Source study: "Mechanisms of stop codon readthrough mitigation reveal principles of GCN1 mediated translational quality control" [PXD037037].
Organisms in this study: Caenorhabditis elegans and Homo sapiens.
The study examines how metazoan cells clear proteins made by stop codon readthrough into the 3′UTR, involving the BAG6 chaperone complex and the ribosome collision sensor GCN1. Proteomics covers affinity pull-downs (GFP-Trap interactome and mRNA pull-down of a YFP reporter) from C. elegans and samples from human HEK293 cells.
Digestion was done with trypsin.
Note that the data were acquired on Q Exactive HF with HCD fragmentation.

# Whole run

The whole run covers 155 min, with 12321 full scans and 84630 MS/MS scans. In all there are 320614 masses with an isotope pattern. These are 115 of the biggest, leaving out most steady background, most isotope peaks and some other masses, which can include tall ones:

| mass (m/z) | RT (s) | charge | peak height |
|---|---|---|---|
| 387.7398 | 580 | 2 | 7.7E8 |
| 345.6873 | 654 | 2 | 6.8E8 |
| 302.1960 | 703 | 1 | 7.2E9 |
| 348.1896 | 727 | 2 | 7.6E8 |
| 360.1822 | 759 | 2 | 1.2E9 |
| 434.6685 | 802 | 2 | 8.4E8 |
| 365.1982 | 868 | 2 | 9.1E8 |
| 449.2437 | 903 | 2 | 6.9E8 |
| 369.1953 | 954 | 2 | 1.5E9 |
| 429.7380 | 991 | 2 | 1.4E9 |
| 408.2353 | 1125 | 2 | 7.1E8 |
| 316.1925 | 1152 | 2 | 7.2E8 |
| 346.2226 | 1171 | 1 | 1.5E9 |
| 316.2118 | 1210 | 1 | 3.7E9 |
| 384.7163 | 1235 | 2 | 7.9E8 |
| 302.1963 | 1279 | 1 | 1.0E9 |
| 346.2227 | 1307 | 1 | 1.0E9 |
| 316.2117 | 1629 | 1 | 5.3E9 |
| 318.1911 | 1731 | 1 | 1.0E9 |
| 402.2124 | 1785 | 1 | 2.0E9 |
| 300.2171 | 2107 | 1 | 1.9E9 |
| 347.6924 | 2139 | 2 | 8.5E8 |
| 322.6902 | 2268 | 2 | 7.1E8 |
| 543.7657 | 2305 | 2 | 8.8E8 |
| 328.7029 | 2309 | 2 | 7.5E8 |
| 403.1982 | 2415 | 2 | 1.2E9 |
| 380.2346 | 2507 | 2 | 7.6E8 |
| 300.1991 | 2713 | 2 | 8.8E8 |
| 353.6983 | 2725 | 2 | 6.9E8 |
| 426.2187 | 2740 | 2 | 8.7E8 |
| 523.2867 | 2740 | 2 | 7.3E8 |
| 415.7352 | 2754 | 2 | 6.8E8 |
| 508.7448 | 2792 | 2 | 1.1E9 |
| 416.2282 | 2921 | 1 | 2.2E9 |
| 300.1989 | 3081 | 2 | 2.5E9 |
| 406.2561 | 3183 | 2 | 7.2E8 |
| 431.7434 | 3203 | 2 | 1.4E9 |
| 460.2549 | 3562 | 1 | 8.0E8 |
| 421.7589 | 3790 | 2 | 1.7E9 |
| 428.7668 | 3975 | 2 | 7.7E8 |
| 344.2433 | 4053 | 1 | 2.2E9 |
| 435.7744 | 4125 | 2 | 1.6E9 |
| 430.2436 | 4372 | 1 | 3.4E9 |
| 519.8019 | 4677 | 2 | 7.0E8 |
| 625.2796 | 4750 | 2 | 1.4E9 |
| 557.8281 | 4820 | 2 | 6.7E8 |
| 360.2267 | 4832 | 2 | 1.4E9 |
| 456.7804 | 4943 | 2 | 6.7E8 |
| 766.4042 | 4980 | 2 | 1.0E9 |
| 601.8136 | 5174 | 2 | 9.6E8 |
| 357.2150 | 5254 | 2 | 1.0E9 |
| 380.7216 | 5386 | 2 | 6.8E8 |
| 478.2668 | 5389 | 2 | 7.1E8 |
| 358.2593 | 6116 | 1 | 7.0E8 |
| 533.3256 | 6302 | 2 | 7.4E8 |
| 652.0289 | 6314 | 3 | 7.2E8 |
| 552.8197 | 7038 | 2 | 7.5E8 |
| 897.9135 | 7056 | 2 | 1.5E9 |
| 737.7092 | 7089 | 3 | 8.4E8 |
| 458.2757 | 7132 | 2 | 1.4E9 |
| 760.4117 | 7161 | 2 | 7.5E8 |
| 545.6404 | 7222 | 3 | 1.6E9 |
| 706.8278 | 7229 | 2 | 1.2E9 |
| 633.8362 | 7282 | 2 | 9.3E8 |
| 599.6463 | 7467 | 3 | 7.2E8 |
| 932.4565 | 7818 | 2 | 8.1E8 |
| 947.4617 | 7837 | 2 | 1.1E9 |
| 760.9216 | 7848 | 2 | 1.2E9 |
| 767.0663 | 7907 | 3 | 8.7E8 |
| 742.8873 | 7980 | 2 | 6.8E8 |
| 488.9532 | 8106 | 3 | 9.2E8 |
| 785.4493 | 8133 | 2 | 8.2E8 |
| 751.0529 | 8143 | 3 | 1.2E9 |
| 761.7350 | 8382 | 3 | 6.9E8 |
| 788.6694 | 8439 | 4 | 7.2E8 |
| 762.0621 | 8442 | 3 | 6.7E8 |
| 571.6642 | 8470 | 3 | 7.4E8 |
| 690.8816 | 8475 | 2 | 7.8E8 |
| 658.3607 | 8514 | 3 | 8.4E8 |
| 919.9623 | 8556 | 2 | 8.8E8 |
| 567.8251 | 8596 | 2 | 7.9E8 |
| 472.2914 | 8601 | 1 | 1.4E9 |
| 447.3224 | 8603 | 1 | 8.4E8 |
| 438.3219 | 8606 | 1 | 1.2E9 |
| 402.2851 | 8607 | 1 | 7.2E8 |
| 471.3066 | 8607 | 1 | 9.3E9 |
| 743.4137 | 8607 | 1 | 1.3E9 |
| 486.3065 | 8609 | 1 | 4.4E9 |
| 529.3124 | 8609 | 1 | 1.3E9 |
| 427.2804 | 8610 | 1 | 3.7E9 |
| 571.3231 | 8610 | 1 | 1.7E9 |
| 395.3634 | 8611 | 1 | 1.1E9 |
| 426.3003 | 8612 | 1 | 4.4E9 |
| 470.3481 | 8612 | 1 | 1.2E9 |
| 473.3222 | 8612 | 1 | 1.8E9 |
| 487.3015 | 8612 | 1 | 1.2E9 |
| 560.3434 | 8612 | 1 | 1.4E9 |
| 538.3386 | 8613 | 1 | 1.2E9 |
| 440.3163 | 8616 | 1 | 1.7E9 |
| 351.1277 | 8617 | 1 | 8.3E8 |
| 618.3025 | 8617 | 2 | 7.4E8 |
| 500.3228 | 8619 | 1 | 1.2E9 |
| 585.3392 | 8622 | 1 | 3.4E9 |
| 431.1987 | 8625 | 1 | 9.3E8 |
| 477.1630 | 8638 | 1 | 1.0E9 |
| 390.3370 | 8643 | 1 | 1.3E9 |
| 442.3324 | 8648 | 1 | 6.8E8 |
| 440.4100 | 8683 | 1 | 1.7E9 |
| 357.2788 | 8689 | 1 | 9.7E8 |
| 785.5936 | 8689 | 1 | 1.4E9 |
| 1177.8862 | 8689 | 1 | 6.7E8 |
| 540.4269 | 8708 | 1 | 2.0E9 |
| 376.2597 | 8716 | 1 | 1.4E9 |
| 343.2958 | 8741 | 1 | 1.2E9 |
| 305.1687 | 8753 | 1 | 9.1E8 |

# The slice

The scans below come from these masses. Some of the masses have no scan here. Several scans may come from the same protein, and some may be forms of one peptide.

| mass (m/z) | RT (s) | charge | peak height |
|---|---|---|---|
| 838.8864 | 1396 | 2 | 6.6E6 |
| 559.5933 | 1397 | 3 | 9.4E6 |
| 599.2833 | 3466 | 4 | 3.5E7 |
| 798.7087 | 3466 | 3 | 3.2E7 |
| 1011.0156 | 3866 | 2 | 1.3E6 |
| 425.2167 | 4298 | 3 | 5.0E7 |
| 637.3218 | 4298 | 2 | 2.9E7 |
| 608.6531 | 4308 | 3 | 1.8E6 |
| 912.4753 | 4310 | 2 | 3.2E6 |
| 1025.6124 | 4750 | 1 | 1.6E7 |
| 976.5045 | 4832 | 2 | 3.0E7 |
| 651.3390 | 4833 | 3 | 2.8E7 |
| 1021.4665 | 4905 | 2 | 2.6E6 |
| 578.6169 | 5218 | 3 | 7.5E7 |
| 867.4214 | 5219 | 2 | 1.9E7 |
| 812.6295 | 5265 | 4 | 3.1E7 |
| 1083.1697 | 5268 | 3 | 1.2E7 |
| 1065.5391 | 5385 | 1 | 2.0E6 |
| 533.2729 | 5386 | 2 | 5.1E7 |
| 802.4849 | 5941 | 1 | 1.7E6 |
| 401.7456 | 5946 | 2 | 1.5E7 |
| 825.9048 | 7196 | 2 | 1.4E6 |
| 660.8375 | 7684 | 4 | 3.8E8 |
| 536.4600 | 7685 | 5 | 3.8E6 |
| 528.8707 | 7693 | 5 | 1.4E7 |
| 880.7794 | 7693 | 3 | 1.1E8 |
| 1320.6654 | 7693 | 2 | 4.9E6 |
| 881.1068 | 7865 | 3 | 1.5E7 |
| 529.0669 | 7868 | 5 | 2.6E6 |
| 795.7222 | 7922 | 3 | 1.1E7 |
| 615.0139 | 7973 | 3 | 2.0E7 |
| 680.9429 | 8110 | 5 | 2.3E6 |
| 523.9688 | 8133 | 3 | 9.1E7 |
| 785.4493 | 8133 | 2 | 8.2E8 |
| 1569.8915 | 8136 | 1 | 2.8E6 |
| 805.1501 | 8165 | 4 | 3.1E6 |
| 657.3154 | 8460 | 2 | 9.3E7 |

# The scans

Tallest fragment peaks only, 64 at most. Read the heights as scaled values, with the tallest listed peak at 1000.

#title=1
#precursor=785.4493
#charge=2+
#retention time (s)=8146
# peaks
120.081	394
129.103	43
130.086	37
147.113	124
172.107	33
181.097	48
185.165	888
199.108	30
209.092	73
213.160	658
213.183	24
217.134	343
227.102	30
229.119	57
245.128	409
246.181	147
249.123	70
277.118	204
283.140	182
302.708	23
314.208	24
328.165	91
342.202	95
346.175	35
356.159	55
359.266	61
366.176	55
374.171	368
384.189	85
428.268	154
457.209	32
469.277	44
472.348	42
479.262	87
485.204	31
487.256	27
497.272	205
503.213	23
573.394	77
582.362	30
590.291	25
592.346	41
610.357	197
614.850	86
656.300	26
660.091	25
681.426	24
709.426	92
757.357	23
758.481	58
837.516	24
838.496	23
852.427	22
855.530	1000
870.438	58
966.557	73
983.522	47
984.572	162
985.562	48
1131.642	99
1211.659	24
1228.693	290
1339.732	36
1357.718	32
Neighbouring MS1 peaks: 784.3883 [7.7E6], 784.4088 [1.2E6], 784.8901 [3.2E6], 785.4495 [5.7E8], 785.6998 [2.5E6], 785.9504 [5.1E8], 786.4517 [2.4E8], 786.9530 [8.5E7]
Peptide call: LVEPFEPGQTLIVK, confident, 99%
From: 32 kDa GBP (lec-2, Q20684)
Assigned peaks:
- y1, 147.113
- y2, 246.181
- y3, 359.266
- y4, 472.348
- y5, 573.394
- y7, 758.481
- y8, 855.530
- y8++, 428.268
- y9, 984.572
- y10, 1131.642
- y11, 1228.693
- y11++, 614.850
- b2, 213.160
- b3, 342.202
- y1-H2O, 129.103
- y1-NH3, 130.086
- y8-H2O, 837.516
- y8-NH3, 838.496
- y9-H2O, 966.557
- y11-NH3, 1211.659
- y12-H2O, 1339.732
- a2, 185.165
- a3, 314.208
- internal-EP-CO, 199.108
- internal-EP-H2O, 209.092
- internal-PF-CO, 217.134
- internal-EP, 227.102
- internal-VE, 229.119
- internal-PF, 245.128
- internal-FE-CO, 249.123
- internal-FE, 277.118
- internal-PGQ, 283.140
- internal-EPF-H2O, 356.159
- internal-EPF, 374.171
- internal-PGQT, 384.189
- internal-PGQTL, 497.272
- internal-EPFE, 503.213
- internal-PGQTLI, 610.357
- internal-PFEPGQ, 656.300
- imm F, 120.081

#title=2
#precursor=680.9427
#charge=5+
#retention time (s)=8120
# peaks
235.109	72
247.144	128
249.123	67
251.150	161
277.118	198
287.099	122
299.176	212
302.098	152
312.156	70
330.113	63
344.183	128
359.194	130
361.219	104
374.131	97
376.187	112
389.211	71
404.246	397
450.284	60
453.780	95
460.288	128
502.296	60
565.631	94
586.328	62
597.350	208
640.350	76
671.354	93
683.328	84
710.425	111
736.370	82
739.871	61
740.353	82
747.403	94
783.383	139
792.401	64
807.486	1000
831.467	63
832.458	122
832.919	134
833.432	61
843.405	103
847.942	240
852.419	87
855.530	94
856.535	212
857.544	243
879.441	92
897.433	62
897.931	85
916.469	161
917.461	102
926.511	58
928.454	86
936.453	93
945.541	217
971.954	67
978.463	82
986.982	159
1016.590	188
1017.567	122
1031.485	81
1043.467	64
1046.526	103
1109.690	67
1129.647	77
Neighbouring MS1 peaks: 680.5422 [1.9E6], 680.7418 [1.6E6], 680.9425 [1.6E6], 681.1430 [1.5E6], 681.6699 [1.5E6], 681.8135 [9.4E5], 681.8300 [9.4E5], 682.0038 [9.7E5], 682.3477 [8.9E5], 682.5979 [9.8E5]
Peptide call: TGEDSIRFTVNLHTNTADFSGNDVPLHVSVR selected as M+2, fairly confident, 90%
From: 32 kDa GBP (lec-2, Q20684)
Assigned peaks:
- y3, 361.219
- y4, 460.288
- y5, 597.350
- y5++, 299.176
- y6, 710.425
- y7, 807.486
- y7++, 404.246
- y8++, 453.780
- y12++, 640.350
- b15++, 843.405
- b18++, 986.982
- y9-H2O++, 502.296
- b18-NH3++, 978.463
- internal-GND, 287.099
- internal-GED, 302.098
- internal-DVP, 312.156
- internal-SGND, 374.131

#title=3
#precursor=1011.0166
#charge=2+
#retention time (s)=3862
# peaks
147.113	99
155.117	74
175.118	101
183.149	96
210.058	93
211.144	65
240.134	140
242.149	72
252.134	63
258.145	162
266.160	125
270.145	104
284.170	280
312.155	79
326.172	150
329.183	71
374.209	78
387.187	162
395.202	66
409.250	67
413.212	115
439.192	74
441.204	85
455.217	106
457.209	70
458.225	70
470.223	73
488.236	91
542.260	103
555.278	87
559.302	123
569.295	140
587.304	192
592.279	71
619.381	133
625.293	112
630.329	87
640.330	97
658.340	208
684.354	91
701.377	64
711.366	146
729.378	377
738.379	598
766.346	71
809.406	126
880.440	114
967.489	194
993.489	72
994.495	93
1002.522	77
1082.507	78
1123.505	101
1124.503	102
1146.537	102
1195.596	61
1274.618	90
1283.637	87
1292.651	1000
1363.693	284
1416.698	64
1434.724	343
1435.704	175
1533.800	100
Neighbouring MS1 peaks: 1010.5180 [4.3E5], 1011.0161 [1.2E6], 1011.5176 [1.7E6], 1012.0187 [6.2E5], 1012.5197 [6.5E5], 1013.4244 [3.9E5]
Peptide call: KEETVAAPLDSAAPVEEHK, confident, 99%
From: 32 kDa GBP (lec-2, Q20684)
Assigned peaks:
- y1, 147.113
- y2, 284.170
- y3, 413.212
- y4, 542.260
- y6, 738.379
- y7, 809.406
- y8, 880.440
- y9, 967.489
- y10, 1082.507
- y11, 1195.596
- y12, 1292.651
- y13, 1363.693
- y14, 1434.724
- y15, 1533.800
- b2, 258.145
- b3, 387.187
- b4, 488.236
- b5, 587.304
- b6, 658.340
- b7, 729.378
- b13, 1283.637
- y2-H2O, 266.160
- y3-H2O, 395.202
- y14-H2O, 1416.698
- b2-H2O, 240.134
- b4-H2O, 470.223
- b5-H2O, 569.295
- b6-H2O, 640.330
- b7-H2O, 711.366
- internal-PL-CO, 183.149
- internal-PL, 211.144
- internal-VAA, 242.149
- internal-PLD, 326.172
- internal-PVEE, 455.217
- internal-PLDSAA, 555.278

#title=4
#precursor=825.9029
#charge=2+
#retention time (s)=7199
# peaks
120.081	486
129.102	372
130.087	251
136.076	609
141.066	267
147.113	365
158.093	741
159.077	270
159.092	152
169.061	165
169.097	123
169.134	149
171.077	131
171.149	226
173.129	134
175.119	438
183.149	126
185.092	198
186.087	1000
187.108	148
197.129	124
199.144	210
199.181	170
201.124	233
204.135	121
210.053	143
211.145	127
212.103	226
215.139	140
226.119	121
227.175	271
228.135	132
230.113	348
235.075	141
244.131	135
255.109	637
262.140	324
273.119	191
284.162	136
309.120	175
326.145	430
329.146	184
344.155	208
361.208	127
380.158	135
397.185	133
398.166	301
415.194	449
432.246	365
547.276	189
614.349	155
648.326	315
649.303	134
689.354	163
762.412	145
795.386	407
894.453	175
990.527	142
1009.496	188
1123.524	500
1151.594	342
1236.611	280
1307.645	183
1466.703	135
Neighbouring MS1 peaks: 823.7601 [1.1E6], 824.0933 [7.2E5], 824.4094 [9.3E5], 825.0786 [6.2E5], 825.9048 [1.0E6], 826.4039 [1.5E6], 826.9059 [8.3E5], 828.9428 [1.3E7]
Peptide call: NASAAINDVFTDAVDK, confident, 99%
From: 32 kDa GBP (lec-2, Q20684)
Assigned peaks:
- y1, 147.113
- y2, 262.140
- y3, 361.208
- y4, 432.246
- y5, 547.276
- y6, 648.326
- y7, 795.386
- y8, 894.453
- y9, 1009.496
- y10, 1123.524
- y11, 1236.611
- y12, 1307.645
- b2, 186.087
- b3, 273.119
- b4, 344.155
- b5, 415.194
- y1-H2O, 129.102
- y1-NH3, 130.087
- y2-H2O, 244.131
- b2-NH3, 169.061
- b3-H2O, 255.109
- b4-H2O, 326.145
- b5-H2O, 397.185
- b5-NH3, 398.166
- a2, 158.093
- internal-AS-H2O, 141.066
- internal-AS, 159.077
- internal-ASA-H2O, 212.103
- internal-IN, 228.135
- internal-ASA, 230.113
- internal-NDV, 329.146
- imm F, 120.081

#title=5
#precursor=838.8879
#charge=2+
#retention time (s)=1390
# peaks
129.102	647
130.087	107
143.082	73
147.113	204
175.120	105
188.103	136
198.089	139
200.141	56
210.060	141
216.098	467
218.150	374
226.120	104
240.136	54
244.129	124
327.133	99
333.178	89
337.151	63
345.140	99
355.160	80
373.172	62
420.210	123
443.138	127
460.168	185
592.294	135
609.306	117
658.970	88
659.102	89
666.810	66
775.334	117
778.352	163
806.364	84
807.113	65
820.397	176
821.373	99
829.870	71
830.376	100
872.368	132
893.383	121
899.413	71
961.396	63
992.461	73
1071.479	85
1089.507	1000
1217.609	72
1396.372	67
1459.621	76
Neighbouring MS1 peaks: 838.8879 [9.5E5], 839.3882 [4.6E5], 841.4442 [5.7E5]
Peptide call: NTEDKPVDADTASDAK, confident, 99%
From: 32 kDa GBP (lec-2, Q20684)
Assigned peaks:
- y1, 147.113
- y2, 218.150
- y3, 333.178
- y4, 420.210
- y6, 592.294
- y8, 778.352
- y9, 893.383
- y10, 992.461
- y11, 1089.507
- y12, 1217.609
- y12++, 609.306
- y13++, 666.810
- b2, 216.098
- b3, 345.140
- b4, 460.168
- b8, 899.413
- b14, 1459.621
- y1-H2O, 129.102
- y1-NH3, 130.087
- y2-H2O, 200.141
- b2-H2O, 198.089
- b3-H2O, 327.133
- b4-NH3, 443.138
- a2, 188.103
- parent-H2O++, 829.870
- parent-NH3++, 830.376
- internal-DK, 244.129
- internal-EDK-H2O, 355.160
- internal-EDK, 373.172

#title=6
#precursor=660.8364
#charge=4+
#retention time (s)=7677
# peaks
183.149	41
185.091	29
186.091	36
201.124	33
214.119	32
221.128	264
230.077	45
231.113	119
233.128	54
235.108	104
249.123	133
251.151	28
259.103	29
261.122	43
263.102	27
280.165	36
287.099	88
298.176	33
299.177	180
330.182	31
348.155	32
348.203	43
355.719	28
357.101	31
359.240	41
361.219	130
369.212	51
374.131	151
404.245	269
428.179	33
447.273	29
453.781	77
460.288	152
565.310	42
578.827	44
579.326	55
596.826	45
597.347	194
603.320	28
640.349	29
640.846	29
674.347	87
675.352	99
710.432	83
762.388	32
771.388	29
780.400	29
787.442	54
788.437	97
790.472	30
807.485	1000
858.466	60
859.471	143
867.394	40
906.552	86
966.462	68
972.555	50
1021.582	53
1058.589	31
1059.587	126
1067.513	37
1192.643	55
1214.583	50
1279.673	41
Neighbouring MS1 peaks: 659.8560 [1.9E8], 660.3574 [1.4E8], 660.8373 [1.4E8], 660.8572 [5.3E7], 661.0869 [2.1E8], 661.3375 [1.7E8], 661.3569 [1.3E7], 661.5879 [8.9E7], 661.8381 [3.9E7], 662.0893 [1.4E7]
Peptide call: FTVNLHTNTADFSGNDVPLHVSVR, confident, 99%
From: 32 kDa GBP (lec-2, Q20684)
Assigned peaks:
- y3, 361.219
- y4, 460.288
- y5, 597.347
- y5++, 299.177
- y6, 710.432
- y6++, 355.719
- y7, 807.485
- y7++, 404.245
- y8, 906.552
- y8++, 453.781
- y9, 1021.582
- y11, 1192.643
- y11++, 596.826
- y12, 1279.673
- y14++, 771.388
- b2, 249.123
- b11, 1214.583
- y14-H2O++, 762.388
- b2-H2O, 231.113
- b3-H2O, 330.182
- a2, 221.128
- internal-TV, 201.124
- internal-VN, 214.119
- internal-ND, 230.077
- internal-FS, 235.108
- internal-LH, 251.151
- internal-SGN, 259.103
- internal-DF, 263.102
- internal-GND, 287.099
- internal-PLH, 348.203
- internal-SGND, 374.131
- internal-VPLH, 447.273
Likely co-fragmented peptide: YPSLAIAEDIAR [z=2] - b2 261.122, b3 348.155, y3 359.240, y6 674.347, y8 858.466, y10 1058.589

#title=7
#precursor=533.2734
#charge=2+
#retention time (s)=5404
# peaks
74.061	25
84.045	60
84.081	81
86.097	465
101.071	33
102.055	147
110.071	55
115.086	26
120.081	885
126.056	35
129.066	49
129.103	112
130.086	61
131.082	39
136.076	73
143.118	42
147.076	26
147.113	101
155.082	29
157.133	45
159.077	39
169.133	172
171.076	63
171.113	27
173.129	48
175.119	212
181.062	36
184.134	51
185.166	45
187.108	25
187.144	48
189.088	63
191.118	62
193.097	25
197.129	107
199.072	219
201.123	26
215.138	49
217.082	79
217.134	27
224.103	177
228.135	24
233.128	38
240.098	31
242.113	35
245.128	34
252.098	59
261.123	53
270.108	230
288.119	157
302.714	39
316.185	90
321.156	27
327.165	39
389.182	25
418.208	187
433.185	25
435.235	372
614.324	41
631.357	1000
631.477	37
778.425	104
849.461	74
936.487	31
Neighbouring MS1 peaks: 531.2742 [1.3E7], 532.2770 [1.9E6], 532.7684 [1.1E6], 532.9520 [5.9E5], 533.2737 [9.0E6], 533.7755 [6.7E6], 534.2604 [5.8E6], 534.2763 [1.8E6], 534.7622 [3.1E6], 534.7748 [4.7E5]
Peptide call: ESAFPVPYR, confident, 99%
From: 32 kDa GBP (lec-2, Q20684)
Assigned peaks:
- y1, 175.119
- y3, 435.235
- y5, 631.357
- y5++, 316.185
- y6, 778.425
- y7, 849.461
- y8, 936.487
- b2, 217.082
- b3, 288.119
- y2-NH3, 321.156
- y3-NH3, 418.208
- y5-NH3, 614.324
- b2-H2O, 199.072
- b3-H2O, 270.108
- a1, 102.055
- a2, 189.088
- internal-SA-CO, 131.082
- internal-SA, 159.077
- internal-PV-CO, 169.133
- internal-PV, 197.129
- internal-FP-CO, 217.134
- internal-PY-CO, 233.128
- internal-FP, 245.128
- internal-PY, 261.123
- imm E-H2O, 84.045
- imm F, 120.081
- imm Y, 136.076

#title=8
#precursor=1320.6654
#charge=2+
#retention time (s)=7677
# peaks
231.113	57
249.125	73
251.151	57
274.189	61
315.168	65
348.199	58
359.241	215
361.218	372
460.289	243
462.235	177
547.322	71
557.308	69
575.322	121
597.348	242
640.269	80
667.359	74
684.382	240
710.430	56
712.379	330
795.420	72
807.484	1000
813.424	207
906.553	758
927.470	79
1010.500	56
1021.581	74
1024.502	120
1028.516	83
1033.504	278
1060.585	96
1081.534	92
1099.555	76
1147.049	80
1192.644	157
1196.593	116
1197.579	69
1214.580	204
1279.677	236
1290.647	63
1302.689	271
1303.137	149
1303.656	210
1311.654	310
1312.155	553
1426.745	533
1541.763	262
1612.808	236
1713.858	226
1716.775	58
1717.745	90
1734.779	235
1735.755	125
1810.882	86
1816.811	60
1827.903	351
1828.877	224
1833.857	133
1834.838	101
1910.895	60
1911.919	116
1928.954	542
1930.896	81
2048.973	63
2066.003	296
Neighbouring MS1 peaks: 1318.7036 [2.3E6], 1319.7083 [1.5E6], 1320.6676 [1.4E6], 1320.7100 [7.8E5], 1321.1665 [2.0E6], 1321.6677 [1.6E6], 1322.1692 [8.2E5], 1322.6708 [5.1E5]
The same neutral mass as scan 6, at another charge and at about the same time. Recurring here: scan 6's y4, y5, y6, y7, y8, y9, y11 and y12.
Peptide call: FTVNLHTNTADFSGNDVPLHVSVR, confident, 99%
From: 32 kDa GBP (lec-2, Q20684)
Assigned peaks:
- y2, 274.189
- y3, 361.218
- y4, 460.289
- y5, 597.348
- y6, 710.430
- y7, 807.484
- y8, 906.553
- y9, 1021.581
- y11, 1192.644
- y12, 1279.677
- y13, 1426.745
- y14, 1541.763
- y15, 1612.808
- y16, 1713.858
- y17, 1827.903
- y18, 1928.954
- y19, 2066.003
- y19++, 1033.504
- b2, 249.125
- b4, 462.235
- b5, 575.322
- b6, 712.379
- b7, 813.424
- b8, 927.470
- b9, 1028.516
- b10, 1099.555
- b11, 1214.580
- b16, 1734.779
- b17, 1833.857
- b18, 1930.896
- y17-NH3, 1810.882
- y18-NH3, 1911.919
- y19-NH3, 2048.973
- y19-H2O++, 1024.502
- b2-H2O, 231.113
- b5-H2O, 557.308
- b7-H2O, 795.420
- b9-H2O, 1010.500
- b10-H2O, 1081.534
- b16-H2O, 1716.775
- b16-NH3, 1717.745
- b17-NH3, 1816.811
- a5, 547.322
- a6, 684.382
- parent-H2O++, 1311.654
- parent-NH3++, 1312.155
- internal-LH, 251.151
- internal-TVN, 315.168

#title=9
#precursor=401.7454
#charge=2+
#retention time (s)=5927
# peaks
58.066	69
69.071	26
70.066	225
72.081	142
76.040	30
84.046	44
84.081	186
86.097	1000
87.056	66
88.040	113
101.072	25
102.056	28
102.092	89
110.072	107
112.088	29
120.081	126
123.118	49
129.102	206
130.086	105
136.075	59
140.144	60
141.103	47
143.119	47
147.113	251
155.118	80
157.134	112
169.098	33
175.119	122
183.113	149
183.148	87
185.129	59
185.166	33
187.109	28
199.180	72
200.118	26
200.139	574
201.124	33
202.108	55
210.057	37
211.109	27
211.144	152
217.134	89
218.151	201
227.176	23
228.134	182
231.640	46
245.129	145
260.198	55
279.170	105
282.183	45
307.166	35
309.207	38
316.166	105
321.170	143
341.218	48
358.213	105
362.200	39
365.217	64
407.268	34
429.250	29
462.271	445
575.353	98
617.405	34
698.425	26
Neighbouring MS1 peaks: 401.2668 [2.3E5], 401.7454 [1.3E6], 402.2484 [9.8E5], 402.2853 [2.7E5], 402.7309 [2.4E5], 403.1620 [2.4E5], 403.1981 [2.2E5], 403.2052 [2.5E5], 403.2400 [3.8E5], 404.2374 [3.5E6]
Peptide call: NLIPFAK, confident, 99%
From: 32 kDa GBP (lec-2, Q20684)
Assigned peaks:
- y1, 147.113
- y2, 218.151
- y3, 365.217
- y4, 462.271
- y4++, 231.640
- y5, 575.353
- b2, 228.134
- b3, 341.218
- y1-H2O, 129.102
- y1-NH3, 130.086
- y2-NH3, 201.124
- b2-NH3, 211.109
- a1, 87.056
- a2, 200.139
- internal-IP-CO, 183.148
- internal-LI-CO, 199.180
- internal-IP, 211.144
- internal-PF-CO, 217.134
- internal-LI, 227.176
- internal-PF, 245.129
- internal-PFA, 316.166
- internal-IPF, 358.213
- internal-IPFA, 429.250
- imm P, 70.066
- imm K-NH3, 84.081
- imm L/I, 86.097
- imm F, 120.081

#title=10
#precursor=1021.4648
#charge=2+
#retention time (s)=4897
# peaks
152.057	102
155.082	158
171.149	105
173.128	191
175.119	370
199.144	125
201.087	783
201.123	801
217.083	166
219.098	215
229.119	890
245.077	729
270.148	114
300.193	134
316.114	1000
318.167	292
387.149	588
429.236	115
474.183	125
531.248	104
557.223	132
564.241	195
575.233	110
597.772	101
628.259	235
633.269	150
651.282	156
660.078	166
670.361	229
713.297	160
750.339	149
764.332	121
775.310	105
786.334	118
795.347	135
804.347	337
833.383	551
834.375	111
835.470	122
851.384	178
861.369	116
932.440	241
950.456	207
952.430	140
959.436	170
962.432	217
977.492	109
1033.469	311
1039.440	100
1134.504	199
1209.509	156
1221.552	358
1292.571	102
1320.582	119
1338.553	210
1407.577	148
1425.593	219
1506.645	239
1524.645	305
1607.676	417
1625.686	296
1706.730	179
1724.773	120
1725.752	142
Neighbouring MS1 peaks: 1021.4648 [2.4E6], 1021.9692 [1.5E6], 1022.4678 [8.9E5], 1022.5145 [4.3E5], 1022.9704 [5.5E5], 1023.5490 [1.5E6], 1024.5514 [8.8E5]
Peptide call: DEAASTAEPAHEESVTVVEA, confident, 99%
From: 32 kDa GBP (lec-2, Q20684)
Assigned peaks:
- y2, 219.098
- y3, 318.167
- b2, 245.077
- b3, 316.114
- b4, 387.149
- b5, 474.183
- b6, 575.233
- b8, 775.310
- b12, 1209.509
- b13, 1338.553
- b14, 1425.593
- b14++, 713.297
- b15, 1524.645
- b16, 1625.686
- b17, 1724.773
- y2-H2O, 201.087
- b6-H2O, 557.223
- b7-H2O, 628.259
- b14-H2O, 1407.577
- b15-H2O, 1506.645
- b16-H2O, 1607.676
- b16-H2O++, 804.347
- b17-H2O, 1706.730
- a2, 217.083
- internal-VV-CO, 171.149
- internal-VT-CO, 173.128
- internal-VV, 199.144
- internal-VT, 201.123
- internal-VE, 229.119
- internal-VTV, 300.193
- internal-TVVE, 429.236
- internal-PAHEE, 564.241

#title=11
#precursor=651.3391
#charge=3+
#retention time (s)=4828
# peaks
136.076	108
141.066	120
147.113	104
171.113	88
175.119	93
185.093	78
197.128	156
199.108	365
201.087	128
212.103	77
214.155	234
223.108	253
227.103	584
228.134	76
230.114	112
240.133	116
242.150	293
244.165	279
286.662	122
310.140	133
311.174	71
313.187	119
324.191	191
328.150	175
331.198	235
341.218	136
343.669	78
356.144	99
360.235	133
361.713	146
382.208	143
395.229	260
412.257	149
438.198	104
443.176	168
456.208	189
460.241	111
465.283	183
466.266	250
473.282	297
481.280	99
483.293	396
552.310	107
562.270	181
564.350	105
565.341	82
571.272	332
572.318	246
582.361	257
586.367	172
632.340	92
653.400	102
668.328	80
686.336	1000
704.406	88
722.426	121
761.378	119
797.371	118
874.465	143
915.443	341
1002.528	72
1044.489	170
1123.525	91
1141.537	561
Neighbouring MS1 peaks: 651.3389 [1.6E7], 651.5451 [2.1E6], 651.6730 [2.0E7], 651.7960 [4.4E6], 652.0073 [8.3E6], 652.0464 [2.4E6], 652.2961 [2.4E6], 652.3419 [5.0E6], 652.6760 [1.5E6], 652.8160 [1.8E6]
Peptide call: QIVAAVASAPETQPEESPK, confident, 99%
From: 32 kDa GBP (lec-2, Q20684)
Assigned peaks:
- y1, 147.113
- y2, 244.165
- y3, 331.198
- y4, 460.241
- y6, 686.336
- y6++, 343.669
- y8, 915.443
- y9, 1044.489
- y10, 1141.537
- y10++, 571.272
- b2, 242.150
- b3, 341.218
- b4, 412.257
- b5, 483.293
- b6, 582.361
- b7, 653.400
- y3-H2O, 313.187
- y6-H2O, 668.328
- y7-NH3, 797.371
- y10-H2O, 1123.525
- y10-H2O++, 562.270
- b3-NH3, 324.191
- b4-NH3, 395.229
- b5-H2O, 465.283
- b5-NH3, 466.266
- b6-H2O, 564.350
- b8-H2O, 722.426
- a2, 214.155
- internal-VA, 171.113
- internal-SP, 185.093
- internal-PE-CO, 199.108
- internal-TQ-H2O, 212.103
- internal-PE, 227.103
- internal-TQ, 230.114
- internal-PET-H2O, 310.140
- internal-PET, 328.150
- internal-PEE, 356.144
- internal-PEES, 443.176
- internal-PETQ, 456.208

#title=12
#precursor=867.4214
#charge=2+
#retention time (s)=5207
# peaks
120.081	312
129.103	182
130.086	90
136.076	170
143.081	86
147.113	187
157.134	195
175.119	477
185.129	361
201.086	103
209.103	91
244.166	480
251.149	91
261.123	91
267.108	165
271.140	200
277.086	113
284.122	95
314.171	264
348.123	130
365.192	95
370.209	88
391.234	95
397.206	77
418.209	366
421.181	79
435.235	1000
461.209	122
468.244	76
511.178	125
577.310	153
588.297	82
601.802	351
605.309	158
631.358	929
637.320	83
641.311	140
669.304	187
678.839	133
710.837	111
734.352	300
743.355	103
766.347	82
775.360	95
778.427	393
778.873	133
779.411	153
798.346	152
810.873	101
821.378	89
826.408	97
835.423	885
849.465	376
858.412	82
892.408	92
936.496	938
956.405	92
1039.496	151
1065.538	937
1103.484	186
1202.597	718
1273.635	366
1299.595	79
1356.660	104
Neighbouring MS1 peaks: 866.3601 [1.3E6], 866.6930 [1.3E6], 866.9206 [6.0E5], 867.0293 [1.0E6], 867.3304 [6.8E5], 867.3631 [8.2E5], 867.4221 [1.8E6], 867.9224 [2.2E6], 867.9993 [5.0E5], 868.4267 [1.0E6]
Relative to scan 7, this peptide measures about 668.30 Da heavier. Shared peaks include scan 7's y1, y3, y5, y6, y7 and y8.
Peptide call: LAEM(+15.99)AHESAFPVPYR, confident, 99%
From: 32 kDa GBP (lec-2, Q20684)
Assigned peaks:
- y1, 175.119
- y3, 435.235
- y5, 631.358
- y6, 778.427
- y7, 849.465
- y8, 936.496
- y9, 1065.538
- y10, 1202.597
- y10++, 601.802
- y11, 1273.635
- y11++, 637.320
- y12++, 710.837
- y13++, 775.360
- y14++, 810.873
- b2, 185.129
- b3, 314.171
- b4, 461.209
- b6, 669.304
- b7, 798.346
- b10, 1103.484
- b12, 1299.595
- y3-NH3, 418.209
- y12-CH4SO++, 678.839
- y13-CH4SO++, 743.355
- y13-H2O++, 766.347
- b4-CH4SO, 397.206
- b5-CH4SO, 468.244
- b6-CH4SO, 605.309
- b7-CH4SO, 734.352
- b8-CH4SO, 821.378
- a2, 157.134
- a6, 641.311
- parent-CH4SO++, 835.423
- parent-H2O++, 858.412
- internal-AE, 201.086
- internal-AH, 209.103
- internal-PY, 261.123
- internal-HE, 267.108
- internal-EM(+15.99), 277.086
- internal-AEM(+15.99), 348.123
- imm F, 120.081
- imm Y, 136.076

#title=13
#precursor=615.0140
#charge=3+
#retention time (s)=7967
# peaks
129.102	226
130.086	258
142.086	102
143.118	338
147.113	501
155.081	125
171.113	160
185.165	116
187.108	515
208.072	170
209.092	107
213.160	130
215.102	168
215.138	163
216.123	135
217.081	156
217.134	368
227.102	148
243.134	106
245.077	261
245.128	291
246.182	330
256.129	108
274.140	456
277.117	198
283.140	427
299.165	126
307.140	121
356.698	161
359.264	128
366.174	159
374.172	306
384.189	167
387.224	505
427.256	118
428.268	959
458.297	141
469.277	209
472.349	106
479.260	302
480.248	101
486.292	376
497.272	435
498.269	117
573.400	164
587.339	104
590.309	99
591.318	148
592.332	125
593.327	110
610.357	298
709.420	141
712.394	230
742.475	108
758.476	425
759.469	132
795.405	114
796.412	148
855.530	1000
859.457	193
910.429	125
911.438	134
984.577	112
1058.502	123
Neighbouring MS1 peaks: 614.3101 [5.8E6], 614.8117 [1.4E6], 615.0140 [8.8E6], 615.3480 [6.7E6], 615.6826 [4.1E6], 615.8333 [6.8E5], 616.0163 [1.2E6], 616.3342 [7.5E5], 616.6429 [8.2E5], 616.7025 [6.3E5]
Compared with scan 1, the neutral mass is about 273.14 Da heavier. Shared peaks include that scan's y2, y3, y4, y5, y7, y8, y8++ and y9. Shifted by that mass: that scan's b2 to 486.292 (b4 here).
Peptide call: SK(+58.01)LVEPFEPGQTLIVK, leaning, 70%
From: 32 kDa GBP (lec-2, Q20684), if the peptide is right
Assigned peaks:
- y1, 147.113
- y2, 246.182
- y3, 359.264
- y4, 472.349
- y5, 573.400
- y7, 758.476
- y8, 855.530
- y8++, 428.268
- y9, 984.577
- b2, 274.140
- b3, 387.224
- b4, 486.292
- b6, 712.394
- b6++, 356.698
- b7, 859.457
- y1-H2O, 129.102
- y1-NH3, 130.086
- b2-H2O, 256.129
- b5-H2O++, 299.165
- a4, 458.297
- internal-PG, 155.081
- internal-LV-CO, 185.165
- internal-EP-H2O, 209.092
- internal-LV, 213.160
- internal-TL, 215.138
- internal-PF-CO, 217.134
- internal-EP, 227.102
- internal-PF, 245.128
- internal-FE, 277.117
- internal-PGQ, 283.140
- internal-EPF, 374.172
- internal-PGQT, 384.189
- internal-PGQTL, 497.272
- internal-PGQTLI, 610.357

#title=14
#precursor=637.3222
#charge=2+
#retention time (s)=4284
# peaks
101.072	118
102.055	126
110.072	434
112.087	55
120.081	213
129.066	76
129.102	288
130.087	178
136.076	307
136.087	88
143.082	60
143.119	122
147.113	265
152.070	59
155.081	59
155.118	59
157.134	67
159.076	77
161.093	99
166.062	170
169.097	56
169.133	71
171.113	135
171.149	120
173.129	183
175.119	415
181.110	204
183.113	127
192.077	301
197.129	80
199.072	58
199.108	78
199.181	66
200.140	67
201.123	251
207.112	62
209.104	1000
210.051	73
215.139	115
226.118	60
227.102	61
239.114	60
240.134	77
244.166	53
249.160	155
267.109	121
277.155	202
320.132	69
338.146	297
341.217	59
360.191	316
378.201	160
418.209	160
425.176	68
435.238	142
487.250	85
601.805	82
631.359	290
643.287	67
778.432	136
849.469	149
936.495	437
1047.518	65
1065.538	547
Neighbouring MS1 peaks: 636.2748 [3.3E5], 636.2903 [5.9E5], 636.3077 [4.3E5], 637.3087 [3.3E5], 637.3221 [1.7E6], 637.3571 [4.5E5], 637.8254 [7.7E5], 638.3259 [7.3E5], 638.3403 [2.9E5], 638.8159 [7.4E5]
Relative to scan 7, the neutral mass is about 208.10 Da heavier. Recurring here: scan 7's y1, y3, y5, y6, y7 and y8. Shifted by that mass: scan 7's b2 to 425.176 (b4 here).
Peptide call: AHESAFPVPYR, confident, 99%
From: 32 kDa GBP (lec-2, Q20684)
Assigned peaks:
- y1, 175.119
- y3, 435.238
- y5, 631.359
- y6, 778.432
- y7, 849.469
- y8, 936.495
- y9, 1065.538
- y10++, 601.805
- b2, 209.104
- b3, 338.146
- b4, 425.176
- b6, 643.287
- y3-NH3, 418.209
- y9-H2O, 1047.518
- b3-H2O, 320.132
- a2, 181.110
- internal-SA, 159.076
- internal-PV-CO, 169.133
- internal-PV, 197.129
- internal-HE-CO, 239.114
- internal-HE, 267.109
- internal-VPY, 360.191
- imm E, 102.055
- imm H, 110.072
- imm R-NH3, 112.087
- imm F, 120.081
- imm Y, 136.076

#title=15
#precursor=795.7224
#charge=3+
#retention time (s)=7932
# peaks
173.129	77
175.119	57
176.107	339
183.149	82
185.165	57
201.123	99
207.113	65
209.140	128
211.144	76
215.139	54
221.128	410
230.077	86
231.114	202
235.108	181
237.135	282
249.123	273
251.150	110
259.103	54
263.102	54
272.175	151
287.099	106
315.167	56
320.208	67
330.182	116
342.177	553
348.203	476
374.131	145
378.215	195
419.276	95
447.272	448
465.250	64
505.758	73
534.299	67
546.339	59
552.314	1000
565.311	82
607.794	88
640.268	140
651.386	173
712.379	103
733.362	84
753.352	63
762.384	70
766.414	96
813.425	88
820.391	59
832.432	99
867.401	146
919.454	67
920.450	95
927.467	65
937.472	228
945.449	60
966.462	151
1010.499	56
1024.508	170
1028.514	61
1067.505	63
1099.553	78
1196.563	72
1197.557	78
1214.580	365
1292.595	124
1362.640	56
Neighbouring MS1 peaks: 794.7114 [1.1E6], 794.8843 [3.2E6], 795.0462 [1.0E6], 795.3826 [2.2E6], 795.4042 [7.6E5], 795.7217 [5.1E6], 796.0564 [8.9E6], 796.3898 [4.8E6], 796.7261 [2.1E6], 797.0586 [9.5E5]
Against scan 8, this peptide measures about 255.17 Da lighter. Recurring here: that scan's b2, b6, b7, b8, b9, b10 and b11. Shifted by that mass: scan 8's y5 to 342.177 (y3 here), y7 to 552.314 (y5 here), y8 to 651.386 (y6 here), y9 to 766.414 (y7 here), y11 to 937.472 (y9 here).
Peptide call: FTVNLHTNTADFSGNDVPLHVS, confident, 99%
From: 32 kDa GBP (lec-2, Q20684)
Assigned peaks:
- y3, 342.177
- y5, 552.314
- y6, 651.386
- y7, 766.414
- y9, 937.472
- y10, 1024.508
- b2, 249.123
- b6, 712.379
- b7, 813.425
- b8, 927.467
- b9, 1028.514
- b10, 1099.553
- b11, 1214.580
- b11++, 607.794
- b14++, 753.352
- y5-H2O, 534.299
- y9-H2O, 919.454
- y9-NH3, 920.450
- b2-H2O, 231.114
- b3-H2O, 330.182
- b9-H2O, 1010.499
- b9-H2O++, 505.758
- b11-H2O, 1196.563
- b11-NH3, 1197.557
- a2, 221.128
- internal-TV-CO, 173.129
- internal-PL-CO, 183.149
- internal-TV, 201.123
- internal-FS-CO, 207.113
- internal-HV-CO, 209.140
- internal-PL, 211.144
- internal-ND, 230.077
- internal-FS, 235.108
- internal-HV, 237.135
- internal-LH, 251.150
- internal-SGN, 259.103
- internal-DF, 263.102
- internal-GND, 287.099
- internal-TVN, 315.167
- internal-PLH, 348.203
- internal-SGND, 374.131
- internal-VPLH, 447.272

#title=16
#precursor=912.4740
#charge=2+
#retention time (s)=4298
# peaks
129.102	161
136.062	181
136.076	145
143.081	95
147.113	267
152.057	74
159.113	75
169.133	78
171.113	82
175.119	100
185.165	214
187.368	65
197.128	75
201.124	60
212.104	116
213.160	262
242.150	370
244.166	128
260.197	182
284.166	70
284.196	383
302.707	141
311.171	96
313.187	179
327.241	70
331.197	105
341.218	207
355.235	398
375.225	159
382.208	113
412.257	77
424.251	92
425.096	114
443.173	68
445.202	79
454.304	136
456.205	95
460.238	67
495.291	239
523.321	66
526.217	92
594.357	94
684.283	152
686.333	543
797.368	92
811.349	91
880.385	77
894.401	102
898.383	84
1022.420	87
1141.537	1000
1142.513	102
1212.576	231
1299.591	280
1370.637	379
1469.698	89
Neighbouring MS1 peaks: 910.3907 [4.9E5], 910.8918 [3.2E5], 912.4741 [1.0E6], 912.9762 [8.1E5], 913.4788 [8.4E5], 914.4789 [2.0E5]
Relative to scan 11, this peptide measures about 128.06 Da lighter. The peaks in common include that scan's y1, y2, y3, y4, y6 and y10. Moved by the same mass: scan 11's b3 to 213.160 (b2 here), b4 to 284.196 (b3 here), b5 to 355.235 (b4 here), b6 to 454.304 (b5 here).
Peptide call: IVAAVASAPETQPEESPK, confident, 99%
From: 32 kDa GBP (lec-2, Q20684)
Assigned peaks:
- y1, 147.113
- y2, 244.166
- y3, 331.197
- y4, 460.238
- y6, 686.333
- y10, 1141.537
- y11, 1212.576
- y12, 1299.591
- y13, 1370.637
- y14, 1469.698
- b2, 213.160
- b3, 284.196
- b4, 355.235
- b5, 454.304
- y1-H2O, 129.102
- y3-H2O, 313.187
- y7-NH3, 797.368
- b7-H2O, 594.357
- a2, 185.165
- a4, 327.241
- internal-AA, 143.081
- internal-VA, 171.113
- internal-VAA, 242.150
- internal-VAAV, 341.218
- internal-PEES, 443.173
- internal-PETQ, 456.205

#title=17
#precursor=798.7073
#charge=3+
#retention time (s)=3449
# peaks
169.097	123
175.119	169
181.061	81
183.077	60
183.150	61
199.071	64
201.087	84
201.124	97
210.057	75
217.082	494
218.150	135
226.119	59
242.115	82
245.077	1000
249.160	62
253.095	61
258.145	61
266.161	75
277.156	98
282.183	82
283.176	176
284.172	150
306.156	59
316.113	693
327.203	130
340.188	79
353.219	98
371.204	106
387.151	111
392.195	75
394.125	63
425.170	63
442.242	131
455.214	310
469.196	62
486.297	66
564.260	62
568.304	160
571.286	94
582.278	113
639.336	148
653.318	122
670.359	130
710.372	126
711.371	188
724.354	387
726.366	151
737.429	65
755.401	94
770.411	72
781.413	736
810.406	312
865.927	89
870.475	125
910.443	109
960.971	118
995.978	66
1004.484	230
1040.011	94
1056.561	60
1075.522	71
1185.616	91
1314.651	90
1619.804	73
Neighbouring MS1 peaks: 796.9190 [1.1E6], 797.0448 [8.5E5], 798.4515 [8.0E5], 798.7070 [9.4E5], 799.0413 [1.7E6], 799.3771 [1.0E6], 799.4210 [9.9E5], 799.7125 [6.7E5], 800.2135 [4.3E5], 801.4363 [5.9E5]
Compared with scan 10, this peptide measures about 352.19 Da heavier. Shared peaks include that scan's b2, b3 and b4. Shifted by that mass: scan 10's y2 to 571.286 (y5 here), y3 to 670.359 (y6 here).
Peptide call: DEAASTAEPAHEESVTVVEASHK, confident, 99%
From: 32 kDa GBP (lec-2, Q20684)
Assigned peaks:
- y2, 284.172
- y3, 371.204
- y4, 442.242
- y5, 571.286
- y6, 670.359
- y8, 870.475
- y10, 1056.561
- y11, 1185.616
- y12, 1314.651
- y13++, 726.366
- y15, 1619.804
- y15++, 810.406
- y17++, 910.443
- y18++, 960.971
- y19++, 1004.484
- y20++, 1040.011
- y21++, 1075.522
- b2, 245.077
- b3, 316.113
- b4, 387.151
- y2-H2O, 266.161
- y6-NH3, 653.318
- y16-H2O++, 865.927
- y19-NH3++, 995.978
- a2, 217.082
- internal-PA, 169.097
- internal-EA-H2O, 183.077
- internal-EA, 201.087
- internal-VT, 201.124
- internal-PAH, 306.156

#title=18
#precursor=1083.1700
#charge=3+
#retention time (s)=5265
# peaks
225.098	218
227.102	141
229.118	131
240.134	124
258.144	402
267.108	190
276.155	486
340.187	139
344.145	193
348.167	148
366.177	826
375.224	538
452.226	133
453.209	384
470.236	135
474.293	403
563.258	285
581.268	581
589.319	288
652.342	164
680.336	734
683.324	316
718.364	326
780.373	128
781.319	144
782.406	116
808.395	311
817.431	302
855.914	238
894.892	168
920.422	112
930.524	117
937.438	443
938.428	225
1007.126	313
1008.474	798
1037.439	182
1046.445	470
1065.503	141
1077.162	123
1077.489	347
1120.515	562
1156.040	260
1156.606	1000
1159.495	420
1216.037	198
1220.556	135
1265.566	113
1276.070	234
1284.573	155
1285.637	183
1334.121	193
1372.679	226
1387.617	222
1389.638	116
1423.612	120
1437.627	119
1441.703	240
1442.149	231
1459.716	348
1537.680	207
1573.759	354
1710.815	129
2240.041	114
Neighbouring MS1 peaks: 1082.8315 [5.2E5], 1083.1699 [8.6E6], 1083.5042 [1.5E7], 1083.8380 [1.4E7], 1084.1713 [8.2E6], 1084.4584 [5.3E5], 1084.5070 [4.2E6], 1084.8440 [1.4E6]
Peptide call: VEHSQVQEAPSSEEHNSSEPEIVEDVVEK, confident, 99%
From: 32 kDa GBP (lec-2, Q20684)
Assigned peaks:
- y2, 276.155
- y3, 375.224
- y4, 474.293
- y5, 589.319
- y6, 718.364
- y7, 817.431
- y10, 1156.606
- y12, 1372.679
- y13, 1459.716
- y14, 1573.759
- y15, 1710.815
- y15++, 855.914
- y20++, 1120.515
- y21++, 1156.040
- y22++, 1220.556
- y23++, 1284.573
- y24++, 1334.121
- y27+++, 1007.126
- b2, 229.118
- b3, 366.177
- b4, 453.209
- b5, 581.268
- b6, 680.336
- b7, 808.395
- b8, 937.438
- b9, 1008.474
- b14, 1537.680
- b16++, 894.892
- b19++, 1046.445
- b21++, 1159.495
- b22++, 1216.037
- b23++, 1265.566
- b25++, 1387.617
- y2-H2O, 258.144
- y13-H2O, 1441.703
- y23-NH3++, 1276.070
- y25-NH3++, 1389.638
- b3-H2O, 348.167
- b5-H2O, 563.258
- b19-H2O++, 1037.439
- a6, 652.342
- parent-H2O+++, 1077.162
- parent-NH3+++, 1077.489
- internal-HS, 225.098
- internal-EP, 227.102
- internal-EH, 267.108
- internal-PEI, 340.187
- internal-VED, 344.145
- internal-HSQV, 452.226
- internal-PEIVED, 683.324

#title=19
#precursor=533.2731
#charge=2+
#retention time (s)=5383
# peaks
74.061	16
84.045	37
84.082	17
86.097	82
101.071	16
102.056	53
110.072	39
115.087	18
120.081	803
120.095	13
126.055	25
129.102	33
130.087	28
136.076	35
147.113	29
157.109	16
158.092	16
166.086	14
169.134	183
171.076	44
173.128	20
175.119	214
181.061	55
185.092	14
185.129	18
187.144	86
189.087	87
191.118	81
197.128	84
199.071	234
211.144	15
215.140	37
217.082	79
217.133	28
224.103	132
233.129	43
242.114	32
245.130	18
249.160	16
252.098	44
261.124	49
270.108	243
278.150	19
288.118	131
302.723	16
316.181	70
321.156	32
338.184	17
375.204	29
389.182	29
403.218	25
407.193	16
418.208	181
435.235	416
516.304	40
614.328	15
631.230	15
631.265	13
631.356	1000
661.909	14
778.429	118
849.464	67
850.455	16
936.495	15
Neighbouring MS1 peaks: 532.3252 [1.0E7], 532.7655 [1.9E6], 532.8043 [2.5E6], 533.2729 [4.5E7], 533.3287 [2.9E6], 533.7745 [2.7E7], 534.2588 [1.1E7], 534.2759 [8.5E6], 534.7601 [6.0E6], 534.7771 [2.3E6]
Same precursor as scan 7 and at about the same time. Shared peaks include scan 7's b3, y1, y3, y5, y5++, y6, y7 and y8.
Peptide call: ESAFPVPYR, confident, 99%
From: 32 kDa GBP (lec-2, Q20684)
Assigned peaks:
- y1, 175.119
- y2, 338.184
- y3, 435.235
- y5, 631.356
- y5++, 316.181
- y6, 778.429
- y7, 849.464
- y8, 936.495
- b2, 217.082
- b3, 288.118
- y1-H2O, 157.109
- y1-NH3, 158.092
- y2-NH3, 321.156
- y3-NH3, 418.208
- y5-NH3, 614.328
- b2-H2O, 199.071
- b3-H2O, 270.108
- a1, 102.056
- a2, 189.087
- internal-PV-CO, 169.134
- internal-PV, 197.128
- internal-FP-CO, 217.133
- internal-PY-CO, 233.129
- internal-FP, 245.130
- internal-PY, 261.124
- imm E-H2O, 84.045
- imm F, 120.081
- imm Y, 136.076

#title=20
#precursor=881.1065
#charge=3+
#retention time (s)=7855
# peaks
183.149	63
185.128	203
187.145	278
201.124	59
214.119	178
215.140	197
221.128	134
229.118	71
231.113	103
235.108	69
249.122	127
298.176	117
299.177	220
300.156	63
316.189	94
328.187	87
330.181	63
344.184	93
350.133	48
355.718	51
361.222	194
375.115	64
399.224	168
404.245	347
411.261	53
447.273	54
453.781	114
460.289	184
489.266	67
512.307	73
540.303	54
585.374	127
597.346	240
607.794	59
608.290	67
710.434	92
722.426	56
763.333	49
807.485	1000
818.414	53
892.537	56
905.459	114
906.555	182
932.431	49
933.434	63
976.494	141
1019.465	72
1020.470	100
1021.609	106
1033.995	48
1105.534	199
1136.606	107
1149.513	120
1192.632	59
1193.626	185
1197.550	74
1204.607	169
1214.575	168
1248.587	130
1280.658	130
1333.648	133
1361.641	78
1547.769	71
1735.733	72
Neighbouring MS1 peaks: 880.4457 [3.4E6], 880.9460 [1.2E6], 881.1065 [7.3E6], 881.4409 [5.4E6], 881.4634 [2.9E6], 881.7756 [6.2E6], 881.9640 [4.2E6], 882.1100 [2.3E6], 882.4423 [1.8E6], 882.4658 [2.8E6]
Compared with scan 6, the neutral mass is about 0.98 Da heavier. The peaks in common include scan 6's y5, y5++, y6, y6++, y7, y7++, y8 and y8++. Moved by the same mass: that scan's y11 to 1193.626, y12 to 1280.658.
Peptide call: FTVNLHTNTADFSGN(+0.98)DVPLHVSVR, fairly confident, 95%
From: 32 kDa GBP (lec-2, Q20684)
Assigned peaks:
- y3, 361.222
- y4, 460.289
- y5, 597.346
- y5++, 299.177
- y6, 710.434
- y6++, 355.718
- y7, 807.485
- y7++, 404.245
- y8, 906.555
- y8++, 453.781
- y10, 1136.606
- y11, 1193.626
- y12, 1280.658
- y19++, 1033.995
- b2, 249.122
- b11, 1214.575
- b11++, 607.794
- b12, 1361.641
- b16, 1735.733
- b2-H2O, 231.113
- b3-H2O, 330.181
- b11-NH3, 1197.550
- a2, 221.128
- a12, 1333.648
- internal-TV, 201.124
- internal-VN, 214.119
- internal-FS, 235.108
- internal-DFS, 350.133
- internal-SGN(+0.98)D, 375.115
- internal-VPLH, 447.273

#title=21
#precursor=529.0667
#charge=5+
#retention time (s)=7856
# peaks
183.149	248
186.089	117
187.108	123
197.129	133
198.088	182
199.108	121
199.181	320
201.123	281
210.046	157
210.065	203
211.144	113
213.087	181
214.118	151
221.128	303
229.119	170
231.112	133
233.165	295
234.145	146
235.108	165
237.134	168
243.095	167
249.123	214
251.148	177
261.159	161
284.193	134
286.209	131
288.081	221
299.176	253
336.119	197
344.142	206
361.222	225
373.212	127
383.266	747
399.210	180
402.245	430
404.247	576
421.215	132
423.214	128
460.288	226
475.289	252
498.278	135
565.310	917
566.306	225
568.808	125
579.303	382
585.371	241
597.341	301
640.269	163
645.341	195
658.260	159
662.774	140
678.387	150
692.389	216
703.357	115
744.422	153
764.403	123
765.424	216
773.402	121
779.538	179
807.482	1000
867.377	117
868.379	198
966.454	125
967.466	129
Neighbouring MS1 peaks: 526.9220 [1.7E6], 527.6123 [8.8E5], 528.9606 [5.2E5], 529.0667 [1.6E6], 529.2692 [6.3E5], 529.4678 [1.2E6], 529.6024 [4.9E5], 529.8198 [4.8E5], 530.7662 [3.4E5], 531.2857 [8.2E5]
Peptide call: FTVNLHTNTADFSGN(+0.98)DVPLHVSVR, tentative, 40%; FTVN(+0.98)LHTNTADFSGNDVPLHVSVR, doubtful, 25%; FTVNLHTN(+0.98)TADFSGNDVPLHVSVR, doubtful, 20%
From: 32 kDa GBP (lec-2, Q20684)
Assigned peaks (first sequence):
- y3, 361.222
- y4, 460.288
- y5, 597.341
- y5++, 299.176
- y7, 807.482
- y7++, 404.247
- y10++, 568.808
- b2, 249.123
- b16++, 868.379
- b18++, 966.454
- b2-H2O, 231.112
- a2, 221.128
- internal-GN(+0.98)D, 288.081

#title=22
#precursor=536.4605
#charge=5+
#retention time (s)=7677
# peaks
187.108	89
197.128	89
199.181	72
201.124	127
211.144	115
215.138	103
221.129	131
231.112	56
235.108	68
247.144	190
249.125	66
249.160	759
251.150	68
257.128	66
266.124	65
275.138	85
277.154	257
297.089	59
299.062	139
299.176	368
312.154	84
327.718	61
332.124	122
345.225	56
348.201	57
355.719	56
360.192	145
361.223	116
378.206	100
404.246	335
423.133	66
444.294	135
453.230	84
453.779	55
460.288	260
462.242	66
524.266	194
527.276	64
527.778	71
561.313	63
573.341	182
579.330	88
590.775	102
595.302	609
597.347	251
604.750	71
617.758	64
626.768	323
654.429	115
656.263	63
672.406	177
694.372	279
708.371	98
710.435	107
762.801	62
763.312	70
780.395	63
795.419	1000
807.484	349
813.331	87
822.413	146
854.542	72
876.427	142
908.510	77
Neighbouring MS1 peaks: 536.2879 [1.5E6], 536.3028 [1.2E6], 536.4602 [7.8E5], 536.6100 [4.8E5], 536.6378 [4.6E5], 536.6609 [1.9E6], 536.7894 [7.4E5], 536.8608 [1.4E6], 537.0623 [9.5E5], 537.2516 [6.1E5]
Peptide call: FTVNLHTNTADFSGNDVPLHVSVR, carrying a calcium ion in place of two protons (+37.947 Da) at an undetermined site, tentative, 40%
From: 32 kDa GBP (lec-2, Q20684), if the peptide is right
Assigned peaks:
- y3, 361.223
- y4, 460.288
- y5, 597.347
- y5++, 299.176
- y6, 710.435
- y6++, 355.719
- y7, 807.484
- y7++, 404.246
- y8++, 453.779
- b2, 249.125
- b11++, 626.768
- y5-H2O, 579.330
- b2-H2O, 231.112
- b6-H2O, 694.372
- b7-H2O, 795.419
- b11-H2O++, 617.758
- a2, 221.129
- internal-VS, 187.108
- internal-VP, 197.128
- internal-TV, 201.124
- internal-PL, 211.144
- internal-FS, 235.108
- internal-LH, 251.150
- internal-DVP, 312.154
- internal-PLH, 348.201

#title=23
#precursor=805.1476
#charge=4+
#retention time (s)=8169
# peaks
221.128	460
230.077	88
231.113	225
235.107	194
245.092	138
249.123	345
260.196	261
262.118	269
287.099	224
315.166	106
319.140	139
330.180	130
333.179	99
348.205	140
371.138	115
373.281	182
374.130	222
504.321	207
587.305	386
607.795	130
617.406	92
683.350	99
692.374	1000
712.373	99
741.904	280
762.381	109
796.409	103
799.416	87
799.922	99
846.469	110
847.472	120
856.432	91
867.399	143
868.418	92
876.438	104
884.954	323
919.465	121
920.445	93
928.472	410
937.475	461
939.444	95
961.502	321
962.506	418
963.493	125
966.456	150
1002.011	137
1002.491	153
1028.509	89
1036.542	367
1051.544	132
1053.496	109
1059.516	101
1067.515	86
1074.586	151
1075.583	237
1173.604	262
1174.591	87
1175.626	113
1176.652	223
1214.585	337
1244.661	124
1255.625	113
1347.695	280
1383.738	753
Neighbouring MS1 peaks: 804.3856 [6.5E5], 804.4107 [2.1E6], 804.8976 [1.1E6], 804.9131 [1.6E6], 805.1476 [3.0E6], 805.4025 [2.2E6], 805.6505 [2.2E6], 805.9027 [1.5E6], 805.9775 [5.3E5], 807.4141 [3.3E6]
Peptide call: FTVNLHTNTADFSGNDVPLHVSVRFDEGK selected as M+1, confident, 98%
From: 32 kDa GBP (lec-2, Q20684)
Assigned peaks:
- y3, 333.179
- y8, 937.475
- y9, 1036.542
- y10, 1173.604
- y10++, 587.305
- y12, 1383.738
- y12++, 692.374
- y13++, 741.904
- y14++, 799.416
- y15++, 856.432
- y16++, 884.954
- y17++, 928.472
- y18++, 1002.011
- y19++, 1059.516
- b2, 249.123
- b6, 712.373
- b9, 1028.509
- b11, 1214.585
- b11++, 607.795
- y3-H2O, 315.166
- y8-H2O, 919.465
- y8-NH3, 920.445
- y16-NH3++, 876.438
- b2-H2O, 231.113
- b3-H2O, 330.180
- b7-NH3, 796.409
- a2, 221.128
- internal-ND, 230.077
- internal-FS, 235.107
- internal-GND, 287.099
- internal-PLH, 348.205
- internal-SGND, 374.130
- y14++ isotope, 799.922

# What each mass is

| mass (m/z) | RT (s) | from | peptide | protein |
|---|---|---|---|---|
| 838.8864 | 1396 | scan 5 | NTEDKPVDADTASDAK | lec-2 |
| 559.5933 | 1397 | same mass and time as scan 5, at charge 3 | NTEDKPVDADTASDAK | lec-2 |
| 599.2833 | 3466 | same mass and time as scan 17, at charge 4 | DEAASTAEPAHEESVTVVEASHK | lec-2 |
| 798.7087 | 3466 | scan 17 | DEAASTAEPAHEESVTVVEASHK | lec-2 |
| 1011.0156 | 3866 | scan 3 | KEETVAAPLDSAAPVEEHK | lec-2 |
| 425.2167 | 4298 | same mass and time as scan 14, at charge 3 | AHESAFPVPYR | lec-2 |
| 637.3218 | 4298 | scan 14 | AHESAFPVPYR | lec-2 |
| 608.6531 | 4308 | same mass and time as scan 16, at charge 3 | IVAAVASAPETQPEESPK | lec-2 |
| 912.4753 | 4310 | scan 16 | IVAAVASAPETQPEESPK | lec-2 |
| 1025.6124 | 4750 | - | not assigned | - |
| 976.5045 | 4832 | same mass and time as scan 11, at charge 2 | QIVAAVASAPETQPEESPK | lec-2 |
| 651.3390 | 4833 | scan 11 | QIVAAVASAPETQPEESPK | lec-2 |
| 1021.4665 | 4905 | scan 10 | DEAASTAEPAHEESVTVVEA | lec-2 |
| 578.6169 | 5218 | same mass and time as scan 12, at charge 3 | LAEM(+15.99)AHESAFPVPYR | lec-2 |
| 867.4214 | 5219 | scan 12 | LAEM(+15.99)AHESAFPVPYR | lec-2 |
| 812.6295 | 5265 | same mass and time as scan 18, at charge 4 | VEHSQVQEAPSSEEHNSSEPEIVEDVVEK | lec-2 |
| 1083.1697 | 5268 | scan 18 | VEHSQVQEAPSSEEHNSSEPEIVEDVVEK | lec-2 |
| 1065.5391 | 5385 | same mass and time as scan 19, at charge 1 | ESAFPVPYR | lec-2 |
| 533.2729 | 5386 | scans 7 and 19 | ESAFPVPYR | lec-2 |
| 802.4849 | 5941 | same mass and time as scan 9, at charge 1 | NLIPFAK | lec-2 |
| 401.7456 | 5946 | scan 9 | NLIPFAK | lec-2 |
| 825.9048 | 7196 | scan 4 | NASAAINDVFTDAVDK | lec-2 |
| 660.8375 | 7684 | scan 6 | FTVNLHTNTADFSGNDVPLHVSVR | lec-2 |
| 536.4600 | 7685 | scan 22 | FTVNLHTNTADFSGNDVPLHVSVR and a calcium ion in place of two protons (+37.947 Da), position not fixed by the fragments (only a guess) | lec-2, if the peptide is right |
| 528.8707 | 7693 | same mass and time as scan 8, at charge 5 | FTVNLHTNTADFSGNDVPLHVSVR | lec-2 |
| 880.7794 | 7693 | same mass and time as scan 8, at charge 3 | FTVNLHTNTADFSGNDVPLHVSVR | lec-2 |
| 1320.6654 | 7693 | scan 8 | FTVNLHTNTADFSGNDVPLHVSVR | lec-2 |
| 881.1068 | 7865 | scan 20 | FTVNLHTNTADFSGN(+0.98)DVPLHVSVR | lec-2 |
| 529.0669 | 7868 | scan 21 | FTVNLHTNTADFSGN(+0.98)DVPLHVSVR (site uncertain) | lec-2 |
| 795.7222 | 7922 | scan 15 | FTVNLHTNTADFSGNDVPLHVS | lec-2 |
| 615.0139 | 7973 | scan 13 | SK(+58.01)LVEPFEPGQTLIVK (uncertain) | lec-2, if the peptide is right |
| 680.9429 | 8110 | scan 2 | TGEDSIRFTVNLHTNTADFSGNDVPLHVSVR selected as M+2 | lec-2 |
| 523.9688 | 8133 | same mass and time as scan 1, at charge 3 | LVEPFEPGQTLIVK | lec-2 |
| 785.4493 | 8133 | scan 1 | LVEPFEPGQTLIVK | lec-2 |
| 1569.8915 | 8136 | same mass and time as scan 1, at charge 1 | LVEPFEPGQTLIVK | lec-2 |
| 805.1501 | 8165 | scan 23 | FTVNLHTNTADFSGNDVPLHVSVRFDEGK selected as M+1 | lec-2 |
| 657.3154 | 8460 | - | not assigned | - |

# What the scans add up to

- Scans 1, 2, 3, 4, 5, 6, 7, 8, 9, 10, 11, 12, 14, 15, 16, 17, 18, 19, 20, 21 and 23: 17 peptides of 32 kDa GBP (lec-2, Q20684). These scans cover residues 17-39, 52-67, 149-167, 771-793, 913-960, 965-979, 982-995 and 998-1033 of its 1245 residues. Scans 13 and 22 may belong here too.